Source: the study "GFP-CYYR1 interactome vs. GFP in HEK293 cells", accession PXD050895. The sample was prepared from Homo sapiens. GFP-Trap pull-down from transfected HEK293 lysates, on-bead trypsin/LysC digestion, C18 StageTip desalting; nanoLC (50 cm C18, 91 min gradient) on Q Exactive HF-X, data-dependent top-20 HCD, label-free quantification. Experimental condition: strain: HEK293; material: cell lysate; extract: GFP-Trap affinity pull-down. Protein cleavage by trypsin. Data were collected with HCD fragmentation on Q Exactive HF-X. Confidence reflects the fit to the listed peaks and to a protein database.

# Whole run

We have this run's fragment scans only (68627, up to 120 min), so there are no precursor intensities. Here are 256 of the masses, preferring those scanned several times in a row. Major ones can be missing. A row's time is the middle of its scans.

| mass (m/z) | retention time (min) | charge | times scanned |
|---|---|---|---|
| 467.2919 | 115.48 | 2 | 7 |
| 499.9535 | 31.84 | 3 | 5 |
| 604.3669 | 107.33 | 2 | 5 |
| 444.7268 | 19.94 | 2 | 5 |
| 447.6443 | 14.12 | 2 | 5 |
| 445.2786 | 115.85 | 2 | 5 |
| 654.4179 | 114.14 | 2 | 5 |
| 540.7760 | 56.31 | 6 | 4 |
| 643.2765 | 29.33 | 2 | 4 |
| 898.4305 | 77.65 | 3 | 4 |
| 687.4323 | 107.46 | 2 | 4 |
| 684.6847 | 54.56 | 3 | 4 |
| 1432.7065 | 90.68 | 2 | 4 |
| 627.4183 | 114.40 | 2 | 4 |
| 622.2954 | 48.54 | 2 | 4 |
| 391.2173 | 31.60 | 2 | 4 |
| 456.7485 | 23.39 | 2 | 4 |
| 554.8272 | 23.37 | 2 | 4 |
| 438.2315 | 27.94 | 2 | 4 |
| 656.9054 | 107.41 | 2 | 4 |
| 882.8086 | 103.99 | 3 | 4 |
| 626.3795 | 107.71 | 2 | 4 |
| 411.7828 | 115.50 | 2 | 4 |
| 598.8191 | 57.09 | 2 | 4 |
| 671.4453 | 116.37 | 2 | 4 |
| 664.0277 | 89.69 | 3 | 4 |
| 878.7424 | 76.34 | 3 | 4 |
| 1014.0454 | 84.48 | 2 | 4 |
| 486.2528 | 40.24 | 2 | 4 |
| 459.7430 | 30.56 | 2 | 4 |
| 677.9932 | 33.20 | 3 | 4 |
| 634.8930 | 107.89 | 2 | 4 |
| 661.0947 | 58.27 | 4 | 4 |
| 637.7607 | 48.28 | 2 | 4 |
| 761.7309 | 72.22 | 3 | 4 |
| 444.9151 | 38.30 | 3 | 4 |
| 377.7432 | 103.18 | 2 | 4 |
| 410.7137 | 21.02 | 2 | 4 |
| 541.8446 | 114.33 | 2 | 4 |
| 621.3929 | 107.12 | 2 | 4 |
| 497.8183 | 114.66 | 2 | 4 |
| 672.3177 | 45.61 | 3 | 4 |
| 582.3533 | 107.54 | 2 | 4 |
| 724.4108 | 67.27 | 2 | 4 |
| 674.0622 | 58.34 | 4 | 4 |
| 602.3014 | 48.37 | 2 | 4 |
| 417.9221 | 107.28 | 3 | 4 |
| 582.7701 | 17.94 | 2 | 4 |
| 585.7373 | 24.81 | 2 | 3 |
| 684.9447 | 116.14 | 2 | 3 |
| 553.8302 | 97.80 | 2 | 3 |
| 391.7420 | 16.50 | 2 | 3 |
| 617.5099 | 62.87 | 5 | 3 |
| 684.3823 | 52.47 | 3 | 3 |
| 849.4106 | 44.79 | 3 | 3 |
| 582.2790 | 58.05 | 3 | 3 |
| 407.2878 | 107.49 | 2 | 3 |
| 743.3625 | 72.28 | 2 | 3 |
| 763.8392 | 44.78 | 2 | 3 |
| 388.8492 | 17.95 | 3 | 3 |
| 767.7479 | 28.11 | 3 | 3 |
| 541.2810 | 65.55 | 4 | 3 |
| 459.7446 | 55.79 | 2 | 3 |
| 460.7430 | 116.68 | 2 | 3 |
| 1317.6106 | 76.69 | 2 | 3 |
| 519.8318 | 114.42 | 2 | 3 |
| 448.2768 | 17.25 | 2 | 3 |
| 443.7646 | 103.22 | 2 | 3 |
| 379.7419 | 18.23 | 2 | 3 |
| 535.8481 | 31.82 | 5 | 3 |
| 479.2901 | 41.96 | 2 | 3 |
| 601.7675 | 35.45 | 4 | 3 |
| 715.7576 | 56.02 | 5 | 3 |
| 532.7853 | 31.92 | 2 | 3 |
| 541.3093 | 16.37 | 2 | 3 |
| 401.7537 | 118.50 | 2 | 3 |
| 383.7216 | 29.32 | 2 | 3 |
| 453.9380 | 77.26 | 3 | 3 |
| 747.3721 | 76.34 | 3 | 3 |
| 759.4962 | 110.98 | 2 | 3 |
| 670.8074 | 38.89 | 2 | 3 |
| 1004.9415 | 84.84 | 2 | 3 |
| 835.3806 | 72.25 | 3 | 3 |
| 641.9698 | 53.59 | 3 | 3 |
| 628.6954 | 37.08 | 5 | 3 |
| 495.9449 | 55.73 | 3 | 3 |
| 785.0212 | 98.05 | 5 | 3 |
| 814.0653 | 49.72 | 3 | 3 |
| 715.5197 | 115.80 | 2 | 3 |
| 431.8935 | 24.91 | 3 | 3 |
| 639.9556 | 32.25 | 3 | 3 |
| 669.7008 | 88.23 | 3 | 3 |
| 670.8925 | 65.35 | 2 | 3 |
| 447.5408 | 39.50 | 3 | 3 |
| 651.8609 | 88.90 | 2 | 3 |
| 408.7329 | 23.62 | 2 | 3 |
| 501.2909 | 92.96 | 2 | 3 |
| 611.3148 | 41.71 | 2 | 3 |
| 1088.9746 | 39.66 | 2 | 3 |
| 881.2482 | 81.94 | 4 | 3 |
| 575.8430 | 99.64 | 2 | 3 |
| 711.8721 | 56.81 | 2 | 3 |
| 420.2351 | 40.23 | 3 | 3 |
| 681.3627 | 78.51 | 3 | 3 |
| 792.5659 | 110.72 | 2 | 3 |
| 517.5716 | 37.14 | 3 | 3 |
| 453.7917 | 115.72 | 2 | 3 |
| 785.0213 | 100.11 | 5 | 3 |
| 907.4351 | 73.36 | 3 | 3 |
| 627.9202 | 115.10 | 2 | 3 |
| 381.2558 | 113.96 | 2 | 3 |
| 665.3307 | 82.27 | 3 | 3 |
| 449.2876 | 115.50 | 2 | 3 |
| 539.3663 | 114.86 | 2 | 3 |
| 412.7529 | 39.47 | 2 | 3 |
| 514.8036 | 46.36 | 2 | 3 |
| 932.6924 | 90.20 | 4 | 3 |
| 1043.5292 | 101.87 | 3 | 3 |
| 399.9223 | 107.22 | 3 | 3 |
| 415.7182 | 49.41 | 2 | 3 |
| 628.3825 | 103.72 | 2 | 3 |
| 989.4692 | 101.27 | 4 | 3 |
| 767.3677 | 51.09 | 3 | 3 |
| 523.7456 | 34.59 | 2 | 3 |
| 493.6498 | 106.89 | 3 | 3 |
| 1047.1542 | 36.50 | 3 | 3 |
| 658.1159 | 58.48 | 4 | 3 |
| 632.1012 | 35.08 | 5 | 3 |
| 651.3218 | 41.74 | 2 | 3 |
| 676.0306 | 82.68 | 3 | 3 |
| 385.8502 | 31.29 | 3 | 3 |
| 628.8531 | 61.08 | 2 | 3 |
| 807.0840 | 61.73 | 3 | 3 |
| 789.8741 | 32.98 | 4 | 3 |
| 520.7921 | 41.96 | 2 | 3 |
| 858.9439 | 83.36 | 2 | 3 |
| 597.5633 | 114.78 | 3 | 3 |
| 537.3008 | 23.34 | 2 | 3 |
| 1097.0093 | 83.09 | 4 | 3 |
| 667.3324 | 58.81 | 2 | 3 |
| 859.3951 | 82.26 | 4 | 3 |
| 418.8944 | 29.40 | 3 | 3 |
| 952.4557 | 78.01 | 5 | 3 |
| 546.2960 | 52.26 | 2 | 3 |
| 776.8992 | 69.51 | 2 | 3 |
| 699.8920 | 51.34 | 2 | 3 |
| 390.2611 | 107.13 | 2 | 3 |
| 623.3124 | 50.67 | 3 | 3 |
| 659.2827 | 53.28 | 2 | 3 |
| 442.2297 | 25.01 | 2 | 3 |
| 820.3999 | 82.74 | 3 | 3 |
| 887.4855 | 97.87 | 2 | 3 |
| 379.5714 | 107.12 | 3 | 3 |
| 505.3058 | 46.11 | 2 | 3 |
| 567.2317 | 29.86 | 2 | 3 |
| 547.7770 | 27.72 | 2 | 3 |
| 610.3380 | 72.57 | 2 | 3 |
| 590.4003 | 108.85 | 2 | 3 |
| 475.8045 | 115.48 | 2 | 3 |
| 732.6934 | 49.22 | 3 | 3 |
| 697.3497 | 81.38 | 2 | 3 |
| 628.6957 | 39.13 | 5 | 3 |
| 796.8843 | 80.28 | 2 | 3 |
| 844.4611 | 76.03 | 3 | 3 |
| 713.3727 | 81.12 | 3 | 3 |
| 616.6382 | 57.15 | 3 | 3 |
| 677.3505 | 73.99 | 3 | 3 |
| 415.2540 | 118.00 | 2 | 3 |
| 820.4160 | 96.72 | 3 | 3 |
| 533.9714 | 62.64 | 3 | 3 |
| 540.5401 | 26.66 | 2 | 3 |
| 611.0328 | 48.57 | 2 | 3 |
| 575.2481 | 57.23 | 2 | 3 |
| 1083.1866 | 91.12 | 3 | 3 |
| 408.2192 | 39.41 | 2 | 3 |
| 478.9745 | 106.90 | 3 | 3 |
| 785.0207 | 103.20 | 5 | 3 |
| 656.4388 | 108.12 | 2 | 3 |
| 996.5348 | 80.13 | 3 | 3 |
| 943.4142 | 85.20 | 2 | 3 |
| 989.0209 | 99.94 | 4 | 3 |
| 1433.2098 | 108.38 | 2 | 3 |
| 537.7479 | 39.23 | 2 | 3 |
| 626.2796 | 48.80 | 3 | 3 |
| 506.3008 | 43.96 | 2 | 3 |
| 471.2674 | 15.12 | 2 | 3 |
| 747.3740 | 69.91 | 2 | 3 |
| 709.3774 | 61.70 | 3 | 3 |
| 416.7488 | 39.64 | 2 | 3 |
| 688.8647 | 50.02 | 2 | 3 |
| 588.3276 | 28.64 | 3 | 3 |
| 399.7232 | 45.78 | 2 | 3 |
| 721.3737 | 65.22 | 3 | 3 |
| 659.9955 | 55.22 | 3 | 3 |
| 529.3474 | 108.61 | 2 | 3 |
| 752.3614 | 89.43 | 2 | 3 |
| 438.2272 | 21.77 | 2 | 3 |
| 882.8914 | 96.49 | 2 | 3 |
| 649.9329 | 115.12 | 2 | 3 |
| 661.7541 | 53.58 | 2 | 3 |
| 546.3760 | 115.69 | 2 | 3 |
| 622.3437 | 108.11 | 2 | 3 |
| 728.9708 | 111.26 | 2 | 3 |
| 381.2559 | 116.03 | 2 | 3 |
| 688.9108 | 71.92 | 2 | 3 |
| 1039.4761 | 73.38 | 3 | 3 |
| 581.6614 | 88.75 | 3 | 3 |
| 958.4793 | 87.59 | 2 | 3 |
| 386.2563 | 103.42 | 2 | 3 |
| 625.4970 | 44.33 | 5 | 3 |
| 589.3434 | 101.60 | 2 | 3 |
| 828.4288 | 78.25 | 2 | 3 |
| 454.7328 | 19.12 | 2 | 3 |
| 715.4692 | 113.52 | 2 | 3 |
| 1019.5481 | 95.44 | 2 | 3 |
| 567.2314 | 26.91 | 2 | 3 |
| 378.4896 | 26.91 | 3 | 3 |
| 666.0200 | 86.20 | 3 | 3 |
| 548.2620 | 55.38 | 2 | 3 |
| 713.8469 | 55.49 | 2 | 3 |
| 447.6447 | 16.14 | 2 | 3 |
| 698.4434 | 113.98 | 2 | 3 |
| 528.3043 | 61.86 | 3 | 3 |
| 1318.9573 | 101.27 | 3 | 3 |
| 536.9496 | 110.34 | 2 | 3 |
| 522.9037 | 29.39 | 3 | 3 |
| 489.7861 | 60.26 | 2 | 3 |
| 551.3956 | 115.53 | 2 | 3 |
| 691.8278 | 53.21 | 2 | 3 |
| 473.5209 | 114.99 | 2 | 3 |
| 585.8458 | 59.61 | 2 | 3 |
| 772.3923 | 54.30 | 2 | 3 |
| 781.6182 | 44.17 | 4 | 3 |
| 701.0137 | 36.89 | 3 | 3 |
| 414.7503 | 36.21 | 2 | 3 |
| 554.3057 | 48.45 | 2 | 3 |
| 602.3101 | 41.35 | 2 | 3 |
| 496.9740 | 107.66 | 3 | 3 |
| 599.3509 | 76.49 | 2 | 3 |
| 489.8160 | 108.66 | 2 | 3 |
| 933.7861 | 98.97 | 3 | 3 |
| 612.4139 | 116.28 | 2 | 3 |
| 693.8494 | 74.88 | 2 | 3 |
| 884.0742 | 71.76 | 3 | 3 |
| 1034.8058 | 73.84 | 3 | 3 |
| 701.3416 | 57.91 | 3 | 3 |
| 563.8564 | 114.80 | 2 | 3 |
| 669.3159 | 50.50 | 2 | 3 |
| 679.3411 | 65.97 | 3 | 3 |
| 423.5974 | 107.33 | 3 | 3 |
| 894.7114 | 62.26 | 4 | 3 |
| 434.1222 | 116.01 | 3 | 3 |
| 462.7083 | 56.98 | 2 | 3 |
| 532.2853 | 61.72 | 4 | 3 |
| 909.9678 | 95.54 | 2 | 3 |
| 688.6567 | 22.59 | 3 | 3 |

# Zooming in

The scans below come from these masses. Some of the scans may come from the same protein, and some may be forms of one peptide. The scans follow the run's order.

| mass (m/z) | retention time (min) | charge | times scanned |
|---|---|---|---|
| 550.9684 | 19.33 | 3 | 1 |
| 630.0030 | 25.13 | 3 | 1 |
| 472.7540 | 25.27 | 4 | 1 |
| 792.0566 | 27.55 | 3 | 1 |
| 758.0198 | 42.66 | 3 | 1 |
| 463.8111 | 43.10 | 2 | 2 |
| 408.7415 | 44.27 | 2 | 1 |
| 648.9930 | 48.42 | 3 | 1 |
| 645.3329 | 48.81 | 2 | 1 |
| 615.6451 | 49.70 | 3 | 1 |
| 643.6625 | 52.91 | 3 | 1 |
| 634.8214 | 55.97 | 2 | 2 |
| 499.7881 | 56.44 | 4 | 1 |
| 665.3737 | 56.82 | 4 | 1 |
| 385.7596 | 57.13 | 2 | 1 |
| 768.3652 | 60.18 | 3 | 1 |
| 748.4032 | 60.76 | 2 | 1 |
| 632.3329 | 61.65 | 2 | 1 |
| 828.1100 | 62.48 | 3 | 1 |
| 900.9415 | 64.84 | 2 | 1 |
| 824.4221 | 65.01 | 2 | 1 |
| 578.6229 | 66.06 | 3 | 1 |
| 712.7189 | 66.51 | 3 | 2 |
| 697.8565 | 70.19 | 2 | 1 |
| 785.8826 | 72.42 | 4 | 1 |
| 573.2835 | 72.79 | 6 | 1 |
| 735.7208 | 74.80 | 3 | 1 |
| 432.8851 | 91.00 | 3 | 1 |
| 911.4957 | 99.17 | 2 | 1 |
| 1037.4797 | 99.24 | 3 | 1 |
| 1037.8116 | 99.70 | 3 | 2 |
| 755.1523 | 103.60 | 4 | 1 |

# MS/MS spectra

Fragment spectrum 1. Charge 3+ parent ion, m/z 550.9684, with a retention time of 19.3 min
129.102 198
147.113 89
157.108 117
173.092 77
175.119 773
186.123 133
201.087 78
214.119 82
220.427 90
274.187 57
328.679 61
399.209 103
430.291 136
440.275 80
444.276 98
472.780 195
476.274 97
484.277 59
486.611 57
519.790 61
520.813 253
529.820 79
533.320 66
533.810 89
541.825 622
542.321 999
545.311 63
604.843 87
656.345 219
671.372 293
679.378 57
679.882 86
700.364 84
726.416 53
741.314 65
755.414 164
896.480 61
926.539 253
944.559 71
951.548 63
Peak labels: 147.113 (y1 +K), 440.275 (y3 +HR), 656.345 (y5 +SE), 328.679 (y5++), 755.414 (y6 +V), 951.548 (y8 +PV), 476.274 (y8++), 519.790 (y9++ +S), 604.843 (y11++ +GI), 484.277 (y13+++ +NK), 201.087 (b2 +AE), 700.364 (b7), 399.209 (b8++ +P), 896.480 (b9 +V), 129.102 (y1-H2O), 173.092 (a2)
Likeliest peptide: AENKGISPVVSEHRK 0.99
Source protein: Ataxin-2 (ATXN2, Q99700)

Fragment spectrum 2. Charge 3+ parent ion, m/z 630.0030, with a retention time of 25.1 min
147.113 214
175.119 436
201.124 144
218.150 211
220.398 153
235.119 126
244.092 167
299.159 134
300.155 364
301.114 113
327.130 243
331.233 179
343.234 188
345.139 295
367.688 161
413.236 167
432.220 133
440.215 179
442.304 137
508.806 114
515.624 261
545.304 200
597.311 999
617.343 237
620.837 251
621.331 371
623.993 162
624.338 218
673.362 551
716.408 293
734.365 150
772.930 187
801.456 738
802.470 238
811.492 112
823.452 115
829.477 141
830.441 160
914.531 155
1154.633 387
Peak labels: 175.119 (y1 +R), 597.311 (y5), 299.159 (y5++), 734.365 (y6 +H), 367.688 (y6++), 772.930 (y13++), 515.624 (y13+++), 830.441 (y14++ +D), 1154.633 (b10), 201.124 (a2), 623.993 (prec-H2O+++)
Likeliest peptide: EVDPLRIPPHHPHTSR 0.90
Source protein: Proteasome inhibitor PI31 subunit (PSMF1, Q92530)

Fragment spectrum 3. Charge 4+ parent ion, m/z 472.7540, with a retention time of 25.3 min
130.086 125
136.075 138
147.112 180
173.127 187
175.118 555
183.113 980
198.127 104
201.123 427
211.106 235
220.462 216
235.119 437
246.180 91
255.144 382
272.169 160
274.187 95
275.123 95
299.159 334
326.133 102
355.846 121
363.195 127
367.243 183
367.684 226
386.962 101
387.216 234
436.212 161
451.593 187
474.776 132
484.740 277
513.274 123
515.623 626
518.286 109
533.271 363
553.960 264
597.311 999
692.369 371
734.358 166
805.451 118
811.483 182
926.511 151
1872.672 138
Same neutral mass as scan 2, in a different charge state and at about the same time. Recurring here: scan 2's y1, y5, y5++, y6, y6++ and y13+++.
Peak labels: 175.118 (y1 +R), 363.195 (y3 +TS), 597.311 (y5 +PH), 299.159 (y5++), 734.358 (y6 +H), 367.684 (y6++), 436.212 (y7++ +H), 484.740 (y8++ +P), 533.271 (y9++ +P), 355.846 (y9+++), 515.623 (y13+++), 553.960 (y14+++ +D), 211.106 (b2-H2O), 326.133 (b3-H2O), 692.369 (b6-H2O), 805.451 (b7-H2O), 201.123 (a2), 235.119 (internal PH), 275.123 (internal HH), 367.243 (internal PLR)
Likeliest peptide: EVDPLRIPPHHPHTSR 0.99
Source protein: Proteasome inhibitor PI31 subunit (PSMF1, Q92530)

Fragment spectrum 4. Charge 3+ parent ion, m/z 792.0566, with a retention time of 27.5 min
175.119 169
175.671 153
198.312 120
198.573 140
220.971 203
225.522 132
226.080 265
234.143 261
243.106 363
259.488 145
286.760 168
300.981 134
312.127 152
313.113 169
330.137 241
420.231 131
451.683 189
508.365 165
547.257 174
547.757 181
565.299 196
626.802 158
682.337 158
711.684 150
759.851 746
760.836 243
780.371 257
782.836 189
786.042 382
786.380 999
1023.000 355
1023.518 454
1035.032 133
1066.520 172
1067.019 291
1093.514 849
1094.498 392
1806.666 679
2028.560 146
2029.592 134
Peak labels: 234.143 (y2 +SK), 565.299 (y5 +PSF), 1093.514 (y10), 547.257 (y10++), 1023.000 (y19++), 682.337 (y19+++), 1066.520 (y20++ +S), 243.106 (b2 +QN), 330.137 (b3 +S), 226.080 (b2-NH3), 312.127 (b3-H2O), 313.113 (b3-NH3), 780.371 (b8-NH3), 786.042 (prec-H2O+++), 786.380 (prec-NH3+++), 547.757 (y10++ 13C), 1067.019 (y20++ 13C)
Likeliest peptide: QNSPAGNKENIKPNETSPSFSK 0.60; else something unlisted 0.40
Source protein: Ataxin-2 (ATXN2, Q99700), if the peptide is right

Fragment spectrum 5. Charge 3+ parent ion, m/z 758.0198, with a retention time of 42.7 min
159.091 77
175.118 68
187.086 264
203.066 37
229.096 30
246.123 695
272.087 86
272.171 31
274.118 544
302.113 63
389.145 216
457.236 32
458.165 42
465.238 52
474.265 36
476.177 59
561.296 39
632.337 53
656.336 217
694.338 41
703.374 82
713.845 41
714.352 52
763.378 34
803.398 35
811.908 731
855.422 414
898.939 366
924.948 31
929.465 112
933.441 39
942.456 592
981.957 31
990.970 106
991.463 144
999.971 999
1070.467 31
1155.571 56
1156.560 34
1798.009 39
Peak labels: 175.118 (y1 +R), 474.265 (y4 +PTT), 561.296 (y5 +S), 632.337 (y6 +A), 703.374 (y7 +A), 929.465 (y9 +PE), 465.238 (y9++), 1155.571 (y11 +PE), 656.336 (y12++ +R), 713.845 (y13++ +D), 763.378 (y14++ +V), 811.908 (y15++ +P), 855.422 (y16++ +S), 898.939 (y17++ +S), 942.456 (y18++ +S), 999.971 (y19++ +D), 274.118 (b2 +SW), 389.145 (b3 +D), 476.177 (b4 +S), 457.236 (y4-NH3), 803.398 (y15-NH3++), 933.441 (y18-H2O++), 990.970 (y19-H2O++), 991.463 (y19-NH3++), 458.165 (b4-H2O), 246.123 (a2), 203.066 (internal DS), 302.113 (internal WD), 159.091 (immonium W), 714.352 (y13++ 13C)
Likeliest peptide: SWDSSSPVDRPEPEAASPTTR 0.99
Source protein: Zinc finger C3HC-type protein 1 (ZC3HC1, Q86WB0)

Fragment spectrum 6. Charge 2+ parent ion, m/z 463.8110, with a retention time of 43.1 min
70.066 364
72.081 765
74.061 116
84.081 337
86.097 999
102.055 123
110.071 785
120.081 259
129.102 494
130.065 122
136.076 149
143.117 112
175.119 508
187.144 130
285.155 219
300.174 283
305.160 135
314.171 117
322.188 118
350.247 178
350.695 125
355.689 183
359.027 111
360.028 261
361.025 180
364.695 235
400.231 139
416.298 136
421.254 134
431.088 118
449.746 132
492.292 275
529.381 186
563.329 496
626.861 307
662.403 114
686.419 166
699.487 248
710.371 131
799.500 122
Peak labels: 175.119 (y1 +R), 416.298 (y3 +LK), 529.381 (y4 +I), 699.487 (y6 +GL), 350.247 (y6++), 285.155 (b4), 84.081 (immonium K-NH3), 86.097 (immonium L/I)
Likeliest peptide: GGLGLILKR 0.99
Source protein: 26S proteasome non-ATPase regulatory subunit 10 (PSMD10, O75832)

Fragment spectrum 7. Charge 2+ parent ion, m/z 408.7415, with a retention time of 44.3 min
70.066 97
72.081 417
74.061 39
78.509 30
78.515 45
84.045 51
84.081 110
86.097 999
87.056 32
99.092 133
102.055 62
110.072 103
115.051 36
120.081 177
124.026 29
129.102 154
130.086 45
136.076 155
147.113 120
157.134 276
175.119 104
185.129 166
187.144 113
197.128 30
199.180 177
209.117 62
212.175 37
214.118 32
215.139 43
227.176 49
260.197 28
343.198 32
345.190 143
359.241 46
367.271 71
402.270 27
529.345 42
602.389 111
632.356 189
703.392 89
Peak labels: 175.119 (y1 +R), 359.241 (y3 +IA), 529.345 (y5 +GI), 632.356 (y6 +C), 703.392 (y7 +A), 185.129 (b2 +LA), 157.134 (a2), 199.180 (internal II-CO), 227.176 (internal II), 86.097 (immonium L/I)
Likeliest peptide: LACGIIAR 0.99
Source protein: Copper chaperone for superoxide dismutase (CCS, O14618)

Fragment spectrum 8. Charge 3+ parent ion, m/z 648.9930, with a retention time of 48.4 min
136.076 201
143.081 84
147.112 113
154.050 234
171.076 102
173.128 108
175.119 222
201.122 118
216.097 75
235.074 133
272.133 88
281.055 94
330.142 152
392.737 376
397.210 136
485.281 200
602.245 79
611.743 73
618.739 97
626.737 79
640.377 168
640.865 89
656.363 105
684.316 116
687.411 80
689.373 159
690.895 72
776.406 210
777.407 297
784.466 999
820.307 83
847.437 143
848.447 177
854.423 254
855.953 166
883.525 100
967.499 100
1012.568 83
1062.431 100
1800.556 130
Peak labels: 147.112 (y1 +K), 687.411 (y6), 784.466 (y7 +P), 392.737 (y7++), 883.525 (y8 +V), 1012.568 (y9 +E), 640.377 (y12++ +PGL), 690.895 (y13++ +T), 855.953 (y17++), 235.074 (b2 +SM(ox)), 820.307 (b9), 1062.431 (b11 +LE), 847.437 (y17-NH3++), 171.076 (b2-CH4SO), 216.097 (internal GTG), 397.210 (internal PGLE)
Likeliest peptide: SM(ox)GTGDTPGLEVPSSPLRK 0.99
Source protein: Zinc finger C3HC-type protein 1 (ZC3HC1, Q86WB0)

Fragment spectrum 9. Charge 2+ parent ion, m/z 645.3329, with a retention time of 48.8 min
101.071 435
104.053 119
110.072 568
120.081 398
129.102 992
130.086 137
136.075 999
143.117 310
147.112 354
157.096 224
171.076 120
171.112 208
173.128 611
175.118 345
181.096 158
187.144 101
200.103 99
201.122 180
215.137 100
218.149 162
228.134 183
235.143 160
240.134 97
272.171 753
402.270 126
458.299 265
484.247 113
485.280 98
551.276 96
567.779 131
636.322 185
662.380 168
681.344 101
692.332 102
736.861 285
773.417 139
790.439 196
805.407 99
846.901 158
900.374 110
Peak labels: 147.112 (y1 +K), 218.149 (y2 +A), 402.270 (y4 +AL), 129.102 (y1-H2O), 130.086 (y1-NH3), 201.122 (y2-NH3), 101.071 (a1), 636.322 (prec-H2O++)
Likeliest peptide: QSSDEEVIALAK 0.90
Source protein: Transcription elongation factor A protein 2 (TCEA2, Q15560)

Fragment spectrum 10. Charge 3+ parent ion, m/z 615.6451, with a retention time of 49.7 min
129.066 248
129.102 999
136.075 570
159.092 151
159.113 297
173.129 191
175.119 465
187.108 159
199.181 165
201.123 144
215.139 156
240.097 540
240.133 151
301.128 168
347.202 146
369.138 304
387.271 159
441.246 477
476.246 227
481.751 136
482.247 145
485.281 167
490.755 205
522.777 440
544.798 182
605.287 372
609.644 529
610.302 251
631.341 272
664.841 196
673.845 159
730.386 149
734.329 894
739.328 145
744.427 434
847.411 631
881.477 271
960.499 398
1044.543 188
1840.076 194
Peak labels: 175.119 (y1 +R), 347.202 (y3 +TA), 476.246 (y4 +E), 605.287 (y5 +E), 734.329 (y6 +E), 847.411 (y7 +I), 960.499 (y8 +L), 544.798 (y9++ +K), 673.845 (y11++ +EE), 730.386 (y12++ +I), 664.841 (y11-H2O++), 240.097 (b2-NH3), 369.138 (b3-NH3), 739.328 (b6-H2O), 490.755 (b8-H2O++), 609.644 (prec-H2O+++)
Likeliest peptide: QQEIEEKLIEEETAR 0.99
Source protein: Arginine and glutamate-rich protein 1 (ARGLU1, Q9NWB6)

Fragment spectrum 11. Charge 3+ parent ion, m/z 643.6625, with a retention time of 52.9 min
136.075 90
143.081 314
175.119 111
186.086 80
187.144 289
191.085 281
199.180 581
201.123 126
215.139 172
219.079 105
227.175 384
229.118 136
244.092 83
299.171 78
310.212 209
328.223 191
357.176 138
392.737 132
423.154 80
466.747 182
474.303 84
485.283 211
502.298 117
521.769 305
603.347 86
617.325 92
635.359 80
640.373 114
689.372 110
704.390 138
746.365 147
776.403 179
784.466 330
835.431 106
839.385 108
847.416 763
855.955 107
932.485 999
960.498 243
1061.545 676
Against scan 8, this peptide measures about 15.99 Da lighter. The peaks in common include scan 8's y7, y7++, y12++ and y17++. Moved by the same mass: scan 8's b2 to 219.079.
Peak labels: 784.466 (y7), 392.737 (y7++), 640.373 (y12++), 855.955 (y17++), 219.079 (b2 +SM), 191.085 (a2)
Likeliest peptide: SMGTGDTPGLEVPSSPLRK 0.60; else something unlisted 0.40
Source protein: Zinc finger C3HC-type protein 1 (ZC3HC1, Q86WB0), if the peptide is right

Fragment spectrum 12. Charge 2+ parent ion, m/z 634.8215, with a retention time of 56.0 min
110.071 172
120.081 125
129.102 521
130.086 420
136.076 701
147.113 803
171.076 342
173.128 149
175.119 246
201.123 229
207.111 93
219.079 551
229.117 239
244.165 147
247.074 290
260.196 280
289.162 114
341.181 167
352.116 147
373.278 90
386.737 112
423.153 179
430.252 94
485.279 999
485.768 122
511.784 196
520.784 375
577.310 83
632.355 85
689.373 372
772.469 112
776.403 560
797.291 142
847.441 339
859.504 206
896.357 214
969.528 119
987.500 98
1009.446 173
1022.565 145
Peak labels: 147.113 (y1 +K), 260.196 (y2 +L), 373.278 (y3 +L), 772.469 (y6 +HYV), 386.737 (y6++), 859.504 (y7 +S), 430.252 (y7++), 1022.565 (y8 +Y), 511.784 (y8++), 577.310 (y9++ +M), 247.074 (b2 +DM), 797.291 (b6), 896.357 (b7 +V), 1009.446 (b8 +L), 129.102 (y1-H2O), 130.086 (y1-NH3), 219.079 (a2), 110.071 (immonium H), 136.076 (immonium Y)
Likeliest peptide: DMYSHYVLLK 0.99
Source protein: Mid1-interacting protein 1 (MID1IP1, Q9NPA3)

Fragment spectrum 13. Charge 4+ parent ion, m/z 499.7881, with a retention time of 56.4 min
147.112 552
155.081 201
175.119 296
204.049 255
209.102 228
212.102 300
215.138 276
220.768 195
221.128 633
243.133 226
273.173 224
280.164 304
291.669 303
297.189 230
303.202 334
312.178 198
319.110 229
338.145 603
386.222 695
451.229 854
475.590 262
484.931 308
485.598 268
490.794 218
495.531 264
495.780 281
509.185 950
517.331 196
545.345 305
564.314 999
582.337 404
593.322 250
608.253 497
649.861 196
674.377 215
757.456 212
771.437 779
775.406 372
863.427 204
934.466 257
Peak labels: -
Likeliest peptide: unknown

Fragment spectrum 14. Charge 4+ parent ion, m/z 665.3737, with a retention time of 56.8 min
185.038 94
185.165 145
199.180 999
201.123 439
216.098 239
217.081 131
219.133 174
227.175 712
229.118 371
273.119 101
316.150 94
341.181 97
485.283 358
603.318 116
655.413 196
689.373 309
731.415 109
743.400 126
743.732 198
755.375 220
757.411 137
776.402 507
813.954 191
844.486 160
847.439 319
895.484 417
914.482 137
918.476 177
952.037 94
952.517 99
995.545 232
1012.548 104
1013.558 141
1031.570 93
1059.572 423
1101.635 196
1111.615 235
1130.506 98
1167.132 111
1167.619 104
Peak labels: 655.413 (y6), 757.411 (y13++), 813.954 (y14++ +I), 895.484 (y15++ +Y), 952.037 (y16++ +I), 995.545 (y17++ +S), 1059.572 (y19++ +GA), 1167.132 (y21++ +SQ), 227.175 (b2 +LL), 201.123 (y2-NH3), 199.180 (a2), 216.098 (internal SQ), 273.119 (internal SQG)
Likeliest peptide: LLVSQGASIYIENKEEKTPLQVAK 0.90
Source protein: 26S proteasome non-ATPase regulatory subunit 10 (PSMD10, O75832)

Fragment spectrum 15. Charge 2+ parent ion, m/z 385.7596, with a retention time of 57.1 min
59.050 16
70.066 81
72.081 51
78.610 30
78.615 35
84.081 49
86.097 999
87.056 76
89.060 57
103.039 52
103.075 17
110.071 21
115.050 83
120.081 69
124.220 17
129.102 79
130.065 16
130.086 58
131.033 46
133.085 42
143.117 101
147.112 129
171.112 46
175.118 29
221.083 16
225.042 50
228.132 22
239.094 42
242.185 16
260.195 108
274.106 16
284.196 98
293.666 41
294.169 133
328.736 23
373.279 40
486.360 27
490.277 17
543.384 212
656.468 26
Against scan 6, the neutral mass is about 156.10 Da lighter. Shifted by that mass: that scan's y3 to 260.195 (y2 here), y4 to 373.279 (y3 here), y6 to 543.384 (y5 here).
Peak labels: 147.112 (y1 +K), 260.195 (y2 +L), 373.279 (y3 +I), 486.360 (y4 +L), 543.384 (y5 +G), 656.468 (y6 +L), 328.736 (y6++), 115.050 (b2 +GG), 228.132 (b3 +L), 129.102 (y1-H2O), 130.086 (y1-NH3), 242.185 (y2-H2O), 87.056 (a2), 143.117 (internal GL-CO), 171.112 (internal GL), 284.196 (internal LGL), 84.081 (immonium K-NH3), 86.097 (immonium L/I)
Likeliest peptide: GGLGLILK 0.99
Source protein: 26S proteasome non-ATPase regulatory subunit 10 (PSMD10, O75832)

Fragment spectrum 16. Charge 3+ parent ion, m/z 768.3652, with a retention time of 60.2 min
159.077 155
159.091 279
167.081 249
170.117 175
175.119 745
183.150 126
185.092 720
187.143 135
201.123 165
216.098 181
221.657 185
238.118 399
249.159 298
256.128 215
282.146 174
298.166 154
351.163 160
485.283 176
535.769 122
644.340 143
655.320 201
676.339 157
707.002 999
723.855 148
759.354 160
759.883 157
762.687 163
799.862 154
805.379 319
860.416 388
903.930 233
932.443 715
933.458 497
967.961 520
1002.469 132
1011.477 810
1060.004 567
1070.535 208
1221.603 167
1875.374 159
Peak labels: 175.119 (y1 +R), 676.339 (y6), 805.379 (y7 +E), 1070.535 (y9 +HK), 535.769 (y9++), 723.855 (y12++ +TFQ), 860.416 (y14++ +WS), 903.930 (y15++ +S), 932.443 (y16++ +G), 967.961 (y17++ +A), 1011.477 (y18++ +S), 1060.004 (y19++ +P), 707.002 (y19+++), 185.092 (b2 +(ac)-AA), 282.146 (b3 +P), 1002.469 (y18-H2O++), 167.081 (b2-H2O), 351.163 (b4-H2O), 762.687 (prec-NH3+++), 159.077 (internal SA), 216.098 (internal SAG), 238.118 (internal APS-H2O), 256.128 (internal APS), 159.091 (immonium W)
Likeliest peptide: (ac)-AAPSAGSWSTFQHKELMAADR 0.99
Source protein: Caspase-2 (CASP2, P42575)

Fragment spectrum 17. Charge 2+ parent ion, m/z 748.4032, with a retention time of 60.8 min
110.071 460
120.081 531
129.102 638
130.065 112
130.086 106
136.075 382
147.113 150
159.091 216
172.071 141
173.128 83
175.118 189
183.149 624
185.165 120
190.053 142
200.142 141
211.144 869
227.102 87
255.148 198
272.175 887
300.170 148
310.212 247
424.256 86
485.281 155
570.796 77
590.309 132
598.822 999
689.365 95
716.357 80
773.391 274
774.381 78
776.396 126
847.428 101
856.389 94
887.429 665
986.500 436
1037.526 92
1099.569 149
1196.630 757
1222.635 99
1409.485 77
Peak labels: 175.118 (y1 +R), 272.175 (y2 +P), 716.357 (y7), 773.391 (y8 +G), 887.429 (y9 +N), 986.500 (y10 +V), 1099.569 (y11 +L), 1196.630 (y12 +P), 598.822 (y12++), 300.170 (b2 +WI), 255.148 (y2-NH3), 590.309 (y12-NH3++), 172.071 (internal NG), 183.149 (internal IP-CO), 211.144 (internal IP), 310.212 (internal PLV), 424.256 (internal PLVN), 159.091 (immonium W)
Likeliest peptide: WIPLVNGGTTQGPR 0.99
Source protein: Mitochondrial Rho GTPase 2 (RHOT2, Q8IXI1)

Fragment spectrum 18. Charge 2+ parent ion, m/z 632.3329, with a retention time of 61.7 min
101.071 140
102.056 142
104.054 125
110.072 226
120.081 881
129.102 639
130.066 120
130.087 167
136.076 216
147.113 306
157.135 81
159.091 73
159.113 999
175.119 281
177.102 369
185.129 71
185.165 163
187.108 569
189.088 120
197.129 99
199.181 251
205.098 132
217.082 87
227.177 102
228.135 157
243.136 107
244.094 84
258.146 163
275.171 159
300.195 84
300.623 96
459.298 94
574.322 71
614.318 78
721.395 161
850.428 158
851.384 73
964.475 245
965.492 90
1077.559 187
Peak labels: 147.113 (y1 +K), 275.171 (y2 +Q), 459.298 (y4 +AI), 574.322 (y5 +D), 721.395 (y6 +F), 850.428 (y7 +E), 964.475 (y8 +N), 1077.559 (y9 +L), 187.108 (b2 +SV), 300.195 (b3 +L), 129.102 (y1-H2O), 130.087 (y1-NH3), 258.146 (y2-NH3), 159.113 (a2), 157.135 (internal AI-CO), 185.129 (internal AI), 228.135 (internal LN), 244.094 (internal NE), 101.071 (immonium Q), 102.056 (immonium E), 120.081 (immonium F)
Likeliest peptide: SVLNEFDAIQK 0.99
Source protein: Separin (ESPL1, Q14674)

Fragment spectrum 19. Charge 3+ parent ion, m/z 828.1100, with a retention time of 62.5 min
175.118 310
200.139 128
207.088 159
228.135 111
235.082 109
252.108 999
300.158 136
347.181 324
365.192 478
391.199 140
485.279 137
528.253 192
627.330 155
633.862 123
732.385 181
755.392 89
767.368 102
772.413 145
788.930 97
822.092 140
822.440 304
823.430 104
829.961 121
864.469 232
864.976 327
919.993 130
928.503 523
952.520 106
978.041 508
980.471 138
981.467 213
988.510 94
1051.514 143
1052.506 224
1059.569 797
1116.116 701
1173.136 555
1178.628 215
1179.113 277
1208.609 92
Peak labels: 175.118 (y1 +R), 485.279 (y8++), 633.862 (y11++ +PTV), 772.413 (y13++ +NY), 864.469 (y15++ +AI), 928.503 (y16++ +Q), 978.041 (y17++ +V), 1059.569 (y18++ +Y), 1116.116 (y19++ +I), 1173.136 (y20++ +N), 252.108 (b2 +HN), 365.192 (b3 +I), 528.253 (b4 +Y), 627.330 (b5 +V), 755.392 (b6 +Q), 952.520 (y8-NH3), 919.993 (y16-NH3++), 235.082 (b2-NH3), 347.181 (b3-H2O), 822.092 (prec-H2O+++), 822.440 (prec-NH3+++), 200.139 (internal NI-CO), 228.135 (internal NI), 391.199 (internal NIY), 864.976 (y15++ 13C)
Likeliest peptide: HNIYVQAINYPTVPRGEELLR 0.99
Source protein: 5-aminolevulinate synthase, non-specific, mitochondrial (ALAS1, P13196)

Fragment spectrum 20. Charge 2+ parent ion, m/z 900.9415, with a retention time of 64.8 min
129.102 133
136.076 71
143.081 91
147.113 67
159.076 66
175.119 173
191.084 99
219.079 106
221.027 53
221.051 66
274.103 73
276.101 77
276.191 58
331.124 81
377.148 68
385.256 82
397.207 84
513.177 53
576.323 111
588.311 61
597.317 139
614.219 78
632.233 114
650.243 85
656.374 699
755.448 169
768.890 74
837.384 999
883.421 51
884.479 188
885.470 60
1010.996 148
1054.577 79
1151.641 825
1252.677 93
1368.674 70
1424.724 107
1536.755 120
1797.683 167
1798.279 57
Peak labels: 175.119 (y1 +R), 385.256 (y3 +PL), 656.374 (y6 +PSS), 755.448 (y7 +V), 884.479 (y8 +E), 1054.577 (y10 +GL), 1151.641 (y11 +P), 576.323 (y11++), 1252.677 (y12 +T), 1424.724 (y14 +GD), 219.079 (b2 +SM), 276.101 (b3 +G), 377.148 (b4 +T), 650.243 (b7 +GDT), 632.233 (b7-H2O), 191.084 (a2), 159.076 (internal GT), 274.103 (internal TGD), 331.124 (internal GTGD), 397.207 (internal PGLE)
Likeliest peptide: SMGTGDTPGLEVPSSPLR 0.99
Source protein: Zinc finger C3HC-type protein 1 (ZC3HC1, Q86WB0)

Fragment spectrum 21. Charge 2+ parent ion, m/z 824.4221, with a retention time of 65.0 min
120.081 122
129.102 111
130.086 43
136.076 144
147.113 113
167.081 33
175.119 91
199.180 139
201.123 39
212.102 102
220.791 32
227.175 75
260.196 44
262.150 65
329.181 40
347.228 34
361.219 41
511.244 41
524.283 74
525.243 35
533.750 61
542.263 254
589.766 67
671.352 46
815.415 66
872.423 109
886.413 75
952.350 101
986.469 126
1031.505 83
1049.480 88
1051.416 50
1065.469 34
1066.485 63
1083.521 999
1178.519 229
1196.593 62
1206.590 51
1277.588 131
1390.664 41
Peak labels: 147.113 (y1 +K), 260.196 (y2 +L), 347.228 (y3 +S), 129.102 (y1-H2O), 130.086 (y1-NH3), 1196.593 (b10-H2O), 815.415 (prec-H2O++), 120.081 (immonium F)
Likeliest peptide: EAFFSRVETFSSLK 0.60; else something unlisted 0.40
Source protein: Zinc finger C3HC-type protein 1 (ZC3HC1, Q86WB0), if the peptide is right
Probably mixed in: IIDKEGDDYEVIPNSNFYVSR (3+), giving 175.119 (y1), 227.175 (b2), 262.150 (y2), 361.219 (y3), 524.283 (y4), 671.352 (y5), 872.423 (y7), 886.413 (b8), 986.469 (y8), 1049.480 (b9), 1083.521 (y9), 1178.519 (b10), 1277.588 (b11), 1390.664 (b12)

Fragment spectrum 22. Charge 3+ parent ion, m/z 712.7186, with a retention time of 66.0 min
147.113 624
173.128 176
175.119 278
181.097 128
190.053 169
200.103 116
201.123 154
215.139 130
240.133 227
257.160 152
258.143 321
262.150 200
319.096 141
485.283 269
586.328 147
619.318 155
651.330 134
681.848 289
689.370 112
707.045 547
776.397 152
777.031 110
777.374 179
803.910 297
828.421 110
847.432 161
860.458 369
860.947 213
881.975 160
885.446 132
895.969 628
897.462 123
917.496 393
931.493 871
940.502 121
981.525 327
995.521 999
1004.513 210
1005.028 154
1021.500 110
Peak labels: 147.113 (y1 +K), 803.910 (b13++), 860.458 (b14++ +L), 895.969 (b15++ +A), 931.493 (b16++ +A), 995.521 (b17++ +Q), 257.160 (y2-H2O), 258.143 (y2-NH3), 707.045 (prec-NH3+++), 200.103 (internal QA)
Likeliest peptide: (pyro)-QLLEELERQRQAELAAQK 0.55; else something unlisted 0.45
Source protein: Arginine and glutamate-rich protein 1 (ARGLU1, Q9NWB6), if the peptide is right

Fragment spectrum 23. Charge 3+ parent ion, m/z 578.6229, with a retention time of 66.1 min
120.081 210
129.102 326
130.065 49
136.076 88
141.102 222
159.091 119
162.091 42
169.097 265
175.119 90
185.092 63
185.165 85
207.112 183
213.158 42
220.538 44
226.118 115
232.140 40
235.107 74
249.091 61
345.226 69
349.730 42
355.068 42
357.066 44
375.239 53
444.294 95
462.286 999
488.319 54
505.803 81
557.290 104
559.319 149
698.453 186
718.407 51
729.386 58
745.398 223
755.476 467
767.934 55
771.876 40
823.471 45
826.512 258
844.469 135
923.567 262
Peak labels: 175.119 (y1 +R), 232.140 (y2 +G), 345.226 (y3 +I), 444.294 (y4 +V), 559.319 (y5 +D), 745.398 (y6 +W), 844.469 (y7 +V), 729.386 (y12++), 249.091 (a2), 557.290 (prec-CH4SO+++), 159.091 (immonium W)
Likeliest peptide: M(ox)EDEQLKVWDVIGR 0.99
Source protein: Copper chaperone for superoxide dismutase (CCS, O14618)
Probably mixed in: FSPAGPILSIR (2+), giving 235.107 (b2), 488.319 (y4), 698.453 (y6), 755.476 (y7), 826.512 (y8), 923.567 (y9)

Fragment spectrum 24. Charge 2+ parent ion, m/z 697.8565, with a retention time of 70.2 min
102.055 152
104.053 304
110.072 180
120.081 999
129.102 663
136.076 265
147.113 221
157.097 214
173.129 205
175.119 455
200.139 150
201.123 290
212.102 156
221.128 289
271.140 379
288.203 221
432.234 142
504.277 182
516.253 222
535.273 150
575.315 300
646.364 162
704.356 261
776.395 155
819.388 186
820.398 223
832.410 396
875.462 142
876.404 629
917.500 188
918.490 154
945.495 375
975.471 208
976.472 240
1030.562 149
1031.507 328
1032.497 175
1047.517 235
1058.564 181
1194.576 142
Peak labels: 175.119 (y1 +R), 432.234 (y3 +WA), 646.364 (y5 +TI), 875.462 (y7 +TQ), 1047.517 (y9 +GD), 1194.576 (y10 +F), 201.123 (b2 +LS), 173.129 (a2), 120.081 (immonium F)
Likeliest peptide: LSFGDTQTIWAR 0.99
Source protein: Disco-interacting protein 2 homolog A (DIP2A, Q14689) (or a close relative)
Probably mixed in: RVWFADGILPNGEVADTTK (3+), giving 147.113 (y1), 535.273 (y5), 820.398 (y8), 832.410 (b7), 945.495 (b8)

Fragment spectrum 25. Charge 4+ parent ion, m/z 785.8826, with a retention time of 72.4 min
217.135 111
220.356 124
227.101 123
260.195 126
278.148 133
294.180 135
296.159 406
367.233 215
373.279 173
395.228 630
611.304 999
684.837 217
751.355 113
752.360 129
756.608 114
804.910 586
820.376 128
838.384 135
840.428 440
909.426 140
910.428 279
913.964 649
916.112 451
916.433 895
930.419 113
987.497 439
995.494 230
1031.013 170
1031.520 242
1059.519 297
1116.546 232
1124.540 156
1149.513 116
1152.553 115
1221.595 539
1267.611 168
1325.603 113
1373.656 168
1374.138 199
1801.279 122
Peak labels: 260.195 (y2 +LK), 373.279 (y3 +L), 804.910 (y13++), 840.428 (y14++ +A), 913.964 (y15++ +F), 987.497 (y16++ +F), 1031.013 (y17++ +S), 1059.519 (y18++ +G), 1116.546 (y19++ +N), 1267.611 (y23++), 1373.656 (y25++ +PD), 296.159 (b3 +TPP), 395.228 (b4 +V), 751.355 (b8), 838.384 (b9 +S), 909.426 (b10 +A), 278.148 (b3-H2O), 820.376 (b9-H2O), 1149.513 (b13-H2O), 367.233 (a4), 294.180 (internal PPV), 1031.520 (y17++ 13C)
Likeliest peptide: TPPVPDSGSANGSFFAPSRDMYSHYVLLK 0.95
Source protein: Mid1-interacting protein 1 (MID1IP1, Q9NPA3)

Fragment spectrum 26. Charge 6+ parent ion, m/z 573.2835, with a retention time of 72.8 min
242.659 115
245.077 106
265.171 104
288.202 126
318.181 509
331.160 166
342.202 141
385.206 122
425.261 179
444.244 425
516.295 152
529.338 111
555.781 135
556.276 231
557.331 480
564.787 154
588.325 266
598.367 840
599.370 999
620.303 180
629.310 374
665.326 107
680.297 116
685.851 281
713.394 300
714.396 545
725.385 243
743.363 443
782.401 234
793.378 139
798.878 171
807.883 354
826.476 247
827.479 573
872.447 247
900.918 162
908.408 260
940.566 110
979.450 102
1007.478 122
Peak labels: 288.202 (y2 +LR), 425.261 (y3 +H), 588.325 (y4 +Y), 725.385 (y5 +H), 872.447 (y6 +F), 564.787 (y8++ +QQ), 629.310 (y9++ +E), 685.851 (y10++ +L), 743.363 (y11++ +D), 807.883 (y12++ +E), 900.918 (y14++ +GE), 331.160 (b3 +SKD), 444.244 (b4 +I), 557.331 (b5 +L), 782.401 (b15++), 556.276 (y8-NH3++), 620.303 (y9-H2O++), 798.878 (y12-H2O++), 245.077 (internal ED), 342.202 (internal DIL), 385.206 (internal VDLG)
Likeliest peptide: SKDILVDLGHLEGADAGEEDLEQQFHYHLR 0.99
Source protein: Mid1-interacting protein 1 (MID1IP1, Q9NPA3)

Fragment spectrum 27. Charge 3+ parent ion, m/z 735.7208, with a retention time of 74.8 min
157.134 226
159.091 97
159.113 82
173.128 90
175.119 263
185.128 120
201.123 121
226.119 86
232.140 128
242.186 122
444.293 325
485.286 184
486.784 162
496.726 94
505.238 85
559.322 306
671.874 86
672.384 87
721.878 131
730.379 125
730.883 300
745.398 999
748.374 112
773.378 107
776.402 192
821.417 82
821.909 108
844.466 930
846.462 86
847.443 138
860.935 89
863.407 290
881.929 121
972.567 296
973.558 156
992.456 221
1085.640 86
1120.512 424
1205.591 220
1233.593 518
Against scan 23, the neutral mass is about 471.29 Da heavier. Recurring here: that scan's y1, y2, y4, y5, y6 and y7.
Peak labels: 175.119 (y1 +R), 232.140 (y2 +G), 444.293 (y4 +VI), 559.322 (y5 +D), 745.398 (y6 +W), 844.466 (y7 +V), 972.567 (y8 +K), 486.784 (y8++), 1085.640 (y9 +L), 671.874 (y11++ +EQ), 185.128 (b2 +AI), 748.374 (b6), 863.407 (b7 +D), 992.456 (b8 +E), 496.726 (b8++), 1120.512 (b9 +Q), 1233.593 (b10 +L), 730.883 (b12++ +KV), 730.379 (b6-H2O), 721.878 (b12-H2O++), 157.134 (a2), 1205.591 (a10), 242.186 (internal LK), 159.091 (immonium W)
Likeliest peptide: AIFRMEDEQLKVWDVIGR 0.99
Source protein: Copper chaperone for superoxide dismutase (CCS, O14618)

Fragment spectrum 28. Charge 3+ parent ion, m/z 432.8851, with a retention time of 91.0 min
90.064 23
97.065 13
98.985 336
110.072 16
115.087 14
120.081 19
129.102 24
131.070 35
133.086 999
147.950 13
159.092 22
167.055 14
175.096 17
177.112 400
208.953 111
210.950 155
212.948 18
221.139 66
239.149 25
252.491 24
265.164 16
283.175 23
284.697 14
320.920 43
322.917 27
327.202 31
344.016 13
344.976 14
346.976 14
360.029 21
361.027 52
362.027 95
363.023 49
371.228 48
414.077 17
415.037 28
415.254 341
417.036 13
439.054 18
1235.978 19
Peak labels: -
Likeliest peptide: not identified

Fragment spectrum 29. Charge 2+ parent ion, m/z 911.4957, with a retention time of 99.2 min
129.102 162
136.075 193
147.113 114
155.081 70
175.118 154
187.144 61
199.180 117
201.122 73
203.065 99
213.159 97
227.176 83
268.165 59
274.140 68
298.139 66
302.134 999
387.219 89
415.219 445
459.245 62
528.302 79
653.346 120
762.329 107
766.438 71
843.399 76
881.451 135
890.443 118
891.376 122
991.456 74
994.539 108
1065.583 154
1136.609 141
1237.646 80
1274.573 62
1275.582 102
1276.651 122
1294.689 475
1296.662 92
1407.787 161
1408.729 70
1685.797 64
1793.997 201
Peak labels: 147.113 (y1 +K), 653.346 (y5), 766.438 (y6 +I), 881.451 (y7 +D), 994.539 (y8 +L), 1065.583 (y9 +A), 1136.609 (y10 +A), 1237.646 (y11 +T), 1294.689 (y12 +G), 1407.787 (y13 +L), 203.065 (b2 +SD), 302.134 (b3 +V), 415.219 (b4 +L), 528.302 (b5 +L), 129.102 (y1-H2O), 274.140 (a3), 199.180 (internal LL-CO), 213.159 (internal VL), 227.176 (internal LL), 136.075 (immonium Y)
Likeliest peptide: SDVLLGTAALDIYETLK 0.99
Source protein: E3 ubiquitin-protein ligase Itchy homolog (ITCH, Q96J02)

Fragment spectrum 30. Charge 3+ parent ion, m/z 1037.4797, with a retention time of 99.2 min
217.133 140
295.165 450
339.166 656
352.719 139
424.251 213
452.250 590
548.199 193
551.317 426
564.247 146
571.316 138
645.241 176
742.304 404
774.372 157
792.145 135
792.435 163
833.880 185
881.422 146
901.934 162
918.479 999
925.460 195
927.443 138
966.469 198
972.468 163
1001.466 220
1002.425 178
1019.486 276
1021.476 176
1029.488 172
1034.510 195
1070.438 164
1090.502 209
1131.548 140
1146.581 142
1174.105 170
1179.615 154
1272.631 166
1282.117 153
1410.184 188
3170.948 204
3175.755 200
Peak labels: 295.165 (y2 +YL), 1070.438 (y9), 564.247 (b5), 774.372 (b7 +PI), 1019.486 (b10 +GTS), 972.468 (b19++), 1001.466 (b10-H2O)
Likeliest peptide: FDPFGPIGTSPPGPNPDHLPPPGYDDMYL 0.60; else something unlisted 0.40
Source protein: Proteasome inhibitor PI31 subunit (PSMF1, Q92530), if the peptide is right

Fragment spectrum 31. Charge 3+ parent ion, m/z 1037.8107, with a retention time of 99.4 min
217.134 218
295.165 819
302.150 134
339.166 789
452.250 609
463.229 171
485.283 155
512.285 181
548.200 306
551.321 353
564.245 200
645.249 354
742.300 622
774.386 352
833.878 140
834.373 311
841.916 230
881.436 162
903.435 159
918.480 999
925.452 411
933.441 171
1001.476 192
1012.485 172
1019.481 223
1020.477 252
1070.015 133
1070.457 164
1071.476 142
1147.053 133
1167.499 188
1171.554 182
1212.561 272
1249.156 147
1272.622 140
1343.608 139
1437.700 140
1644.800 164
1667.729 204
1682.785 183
Peak labels: 295.165 (y2 +YL), 1070.457 (y9), 1167.499 (y10 +P), 564.245 (b5), 774.386 (b7 +PI), 1019.481 (b10 +GTS), 1070.015 (b21++), 1147.053 (b23++ +PG), 1343.608 (b26++ +YDD), 1001.476 (b10-H2O), 1012.485 (b20-H2O++), 302.150 (internal PFG), 339.166 (internal SPPG), 463.229 (internal PDHL), 512.285 (internal PFGPI), 548.200 (internal PGYDD), 645.249 (internal PPGYDD), 1020.477 (b10 13C)
Likeliest peptide: FDPFGPIGTSPPGPN(deam)PDHLPPPGYDDMYL 0.40; else FDPFGPIGTSPPGPNPDHLPPPGYDDMYL at M+1 0.40; else something unlisted 0.20
A deamidated peptide is hard to tell from a heavier isotope of the unmodified one.
Source protein: Proteasome inhibitor PI31 subunit (PSMF1, Q92530), if the peptide is right

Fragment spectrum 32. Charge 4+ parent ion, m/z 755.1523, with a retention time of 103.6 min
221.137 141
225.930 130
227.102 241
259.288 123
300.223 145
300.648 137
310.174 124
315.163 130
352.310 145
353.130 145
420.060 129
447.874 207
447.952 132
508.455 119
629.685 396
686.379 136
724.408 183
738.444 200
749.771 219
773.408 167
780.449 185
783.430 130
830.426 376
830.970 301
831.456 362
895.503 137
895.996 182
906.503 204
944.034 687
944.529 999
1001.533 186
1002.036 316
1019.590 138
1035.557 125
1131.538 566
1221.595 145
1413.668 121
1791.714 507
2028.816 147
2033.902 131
Peak labels: 310.174 (y2 +YK), 780.449 (y13++), 830.970 (y14++ +T), 895.503 (y15++ +E), 944.034 (y16++ +P), 629.685 (y16+++), 1001.533 (y17++ +D), 686.379 (b6), 773.408 (b7 +S), 830.426 (b8 +G), 1131.538 (b10 +WD), 895.996 (y15++ 13C), 944.529 (y16++ 13C), 1002.036 (y17++ 13C)
Likeliest peptide: TLRDSLSGWDPETLALLLREELQAYK 0.90
Source protein: Separin (ESPL1, Q14674)

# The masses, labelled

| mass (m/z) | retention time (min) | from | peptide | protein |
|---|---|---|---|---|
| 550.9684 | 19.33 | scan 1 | AENKGISPVVSEHRK | ATXN2 |
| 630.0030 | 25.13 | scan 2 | EVDPLRIPPHHPHTSR | PSMF1 |
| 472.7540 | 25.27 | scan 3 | EVDPLRIPPHHPHTSR | PSMF1 |
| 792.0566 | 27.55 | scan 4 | QNSPAGNKENIKPNETSPSFSK (uncertain) | ATXN2, if the peptide is right |
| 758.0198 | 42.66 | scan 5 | SWDSSSPVDRPEPEAASPTTR | ZC3HC1 |
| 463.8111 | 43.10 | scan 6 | GGLGLILKR | PSMD10 |
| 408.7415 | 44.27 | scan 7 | LACGIIAR | CCS |
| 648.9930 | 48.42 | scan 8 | SM(ox)GTGDTPGLEVPSSPLRK | ZC3HC1 |
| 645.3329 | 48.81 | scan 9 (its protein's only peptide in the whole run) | QSSDEEVIALAK | TCEA2 (rests on one peptide) |
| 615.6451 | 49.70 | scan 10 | QQEIEEKLIEEETAR | ARGLU1 |
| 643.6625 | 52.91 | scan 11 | SMGTGDTPGLEVPSSPLRK (uncertain) | ZC3HC1, if the peptide is right |
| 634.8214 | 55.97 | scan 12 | DMYSHYVLLK | MID1IP1 |
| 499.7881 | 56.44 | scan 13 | not assigned | - |
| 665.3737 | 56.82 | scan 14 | LLVSQGASIYIENKEEKTPLQVAK | PSMD10 |
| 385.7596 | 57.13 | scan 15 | GGLGLILK | PSMD10 |
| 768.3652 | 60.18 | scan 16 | (ac)-AAPSAGSWSTFQHKELMAADR | CASP2 |
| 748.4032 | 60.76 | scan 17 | WIPLVNGGTTQGPR | RHOT2 |
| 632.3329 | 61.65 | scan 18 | SVLNEFDAIQK | ESPL1 |
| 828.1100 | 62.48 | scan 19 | HNIYVQAINYPTVPRGEELLR | ALAS1 |
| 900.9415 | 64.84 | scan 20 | SMGTGDTPGLEVPSSPLR | ZC3HC1 |
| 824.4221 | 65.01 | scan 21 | EAFFSRVETFSSLK (uncertain) | ZC3HC1, if the peptide is right |
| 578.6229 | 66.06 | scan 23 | M(ox)EDEQLKVWDVIGR | CCS |
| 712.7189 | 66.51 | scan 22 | (pyro)-QLLEELERQRQAELAAQK (uncertain) | ARGLU1, if the peptide is right |
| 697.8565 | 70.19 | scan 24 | LSFGDTQTIWAR | DIP2A (or a close relative) |
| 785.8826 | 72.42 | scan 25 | TPPVPDSGSANGSFFAPSRDMYSHYVLLK | MID1IP1 |
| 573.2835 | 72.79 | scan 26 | SKDILVDLGHLEGADAGEEDLEQQFHYHLR | MID1IP1 |
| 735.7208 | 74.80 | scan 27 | AIFRMEDEQLKVWDVIGR | CCS |
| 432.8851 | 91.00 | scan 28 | not assigned | - |
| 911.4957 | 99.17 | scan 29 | SDVLLGTAALDIYETLK | ITCH |
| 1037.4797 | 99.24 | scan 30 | FDPFGPIGTSPPGPNPDHLPPPGYDDMYL (uncertain) | PSMF1, if the peptide is right |
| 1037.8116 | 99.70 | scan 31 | FDPFGPIGTSPPGPN(deam)PDHLPPPGYDDMYL (only a guess) | PSMF1, if the peptide is right |
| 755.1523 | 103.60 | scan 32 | TLRDSLSGWDPETLALLLREELQAYK | ESPL1 |

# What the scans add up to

- Scans 5, 8 and 20: 3 peptides of Zinc finger C3HC-type protein 1 (ZC3HC1, Q86WB0). These scans cover residues 354-374 and 381-399 of its 502 residues. Scans 11 and 21 may belong here too.
- Scans 6, 14 and 15: 3 peptides of 26S proteasome non-ATPase regulatory subunit 10 (PSMD10, O75832). These scans cover residues 190-222 of its 226 residues.
- Scans 7, 23 and 27: 3 peptides of Copper chaperone for superoxide dismutase (CCS, O14618). These scans cover residues 179-196 and 225-232 of its 274 residues.
- Scans 12, 25 and 26: 3 peptides of Mid1-interacting protein 1 (MID1IP1, Q9NPA3). These scans cover residues 67-95 and 123-152 of its 183 residues.
- Scans 18 and 32: 2 peptides of Separin (ESPL1, Q14674). These scans cover residues 568-593 and 1752-1762 of its 2120 residues.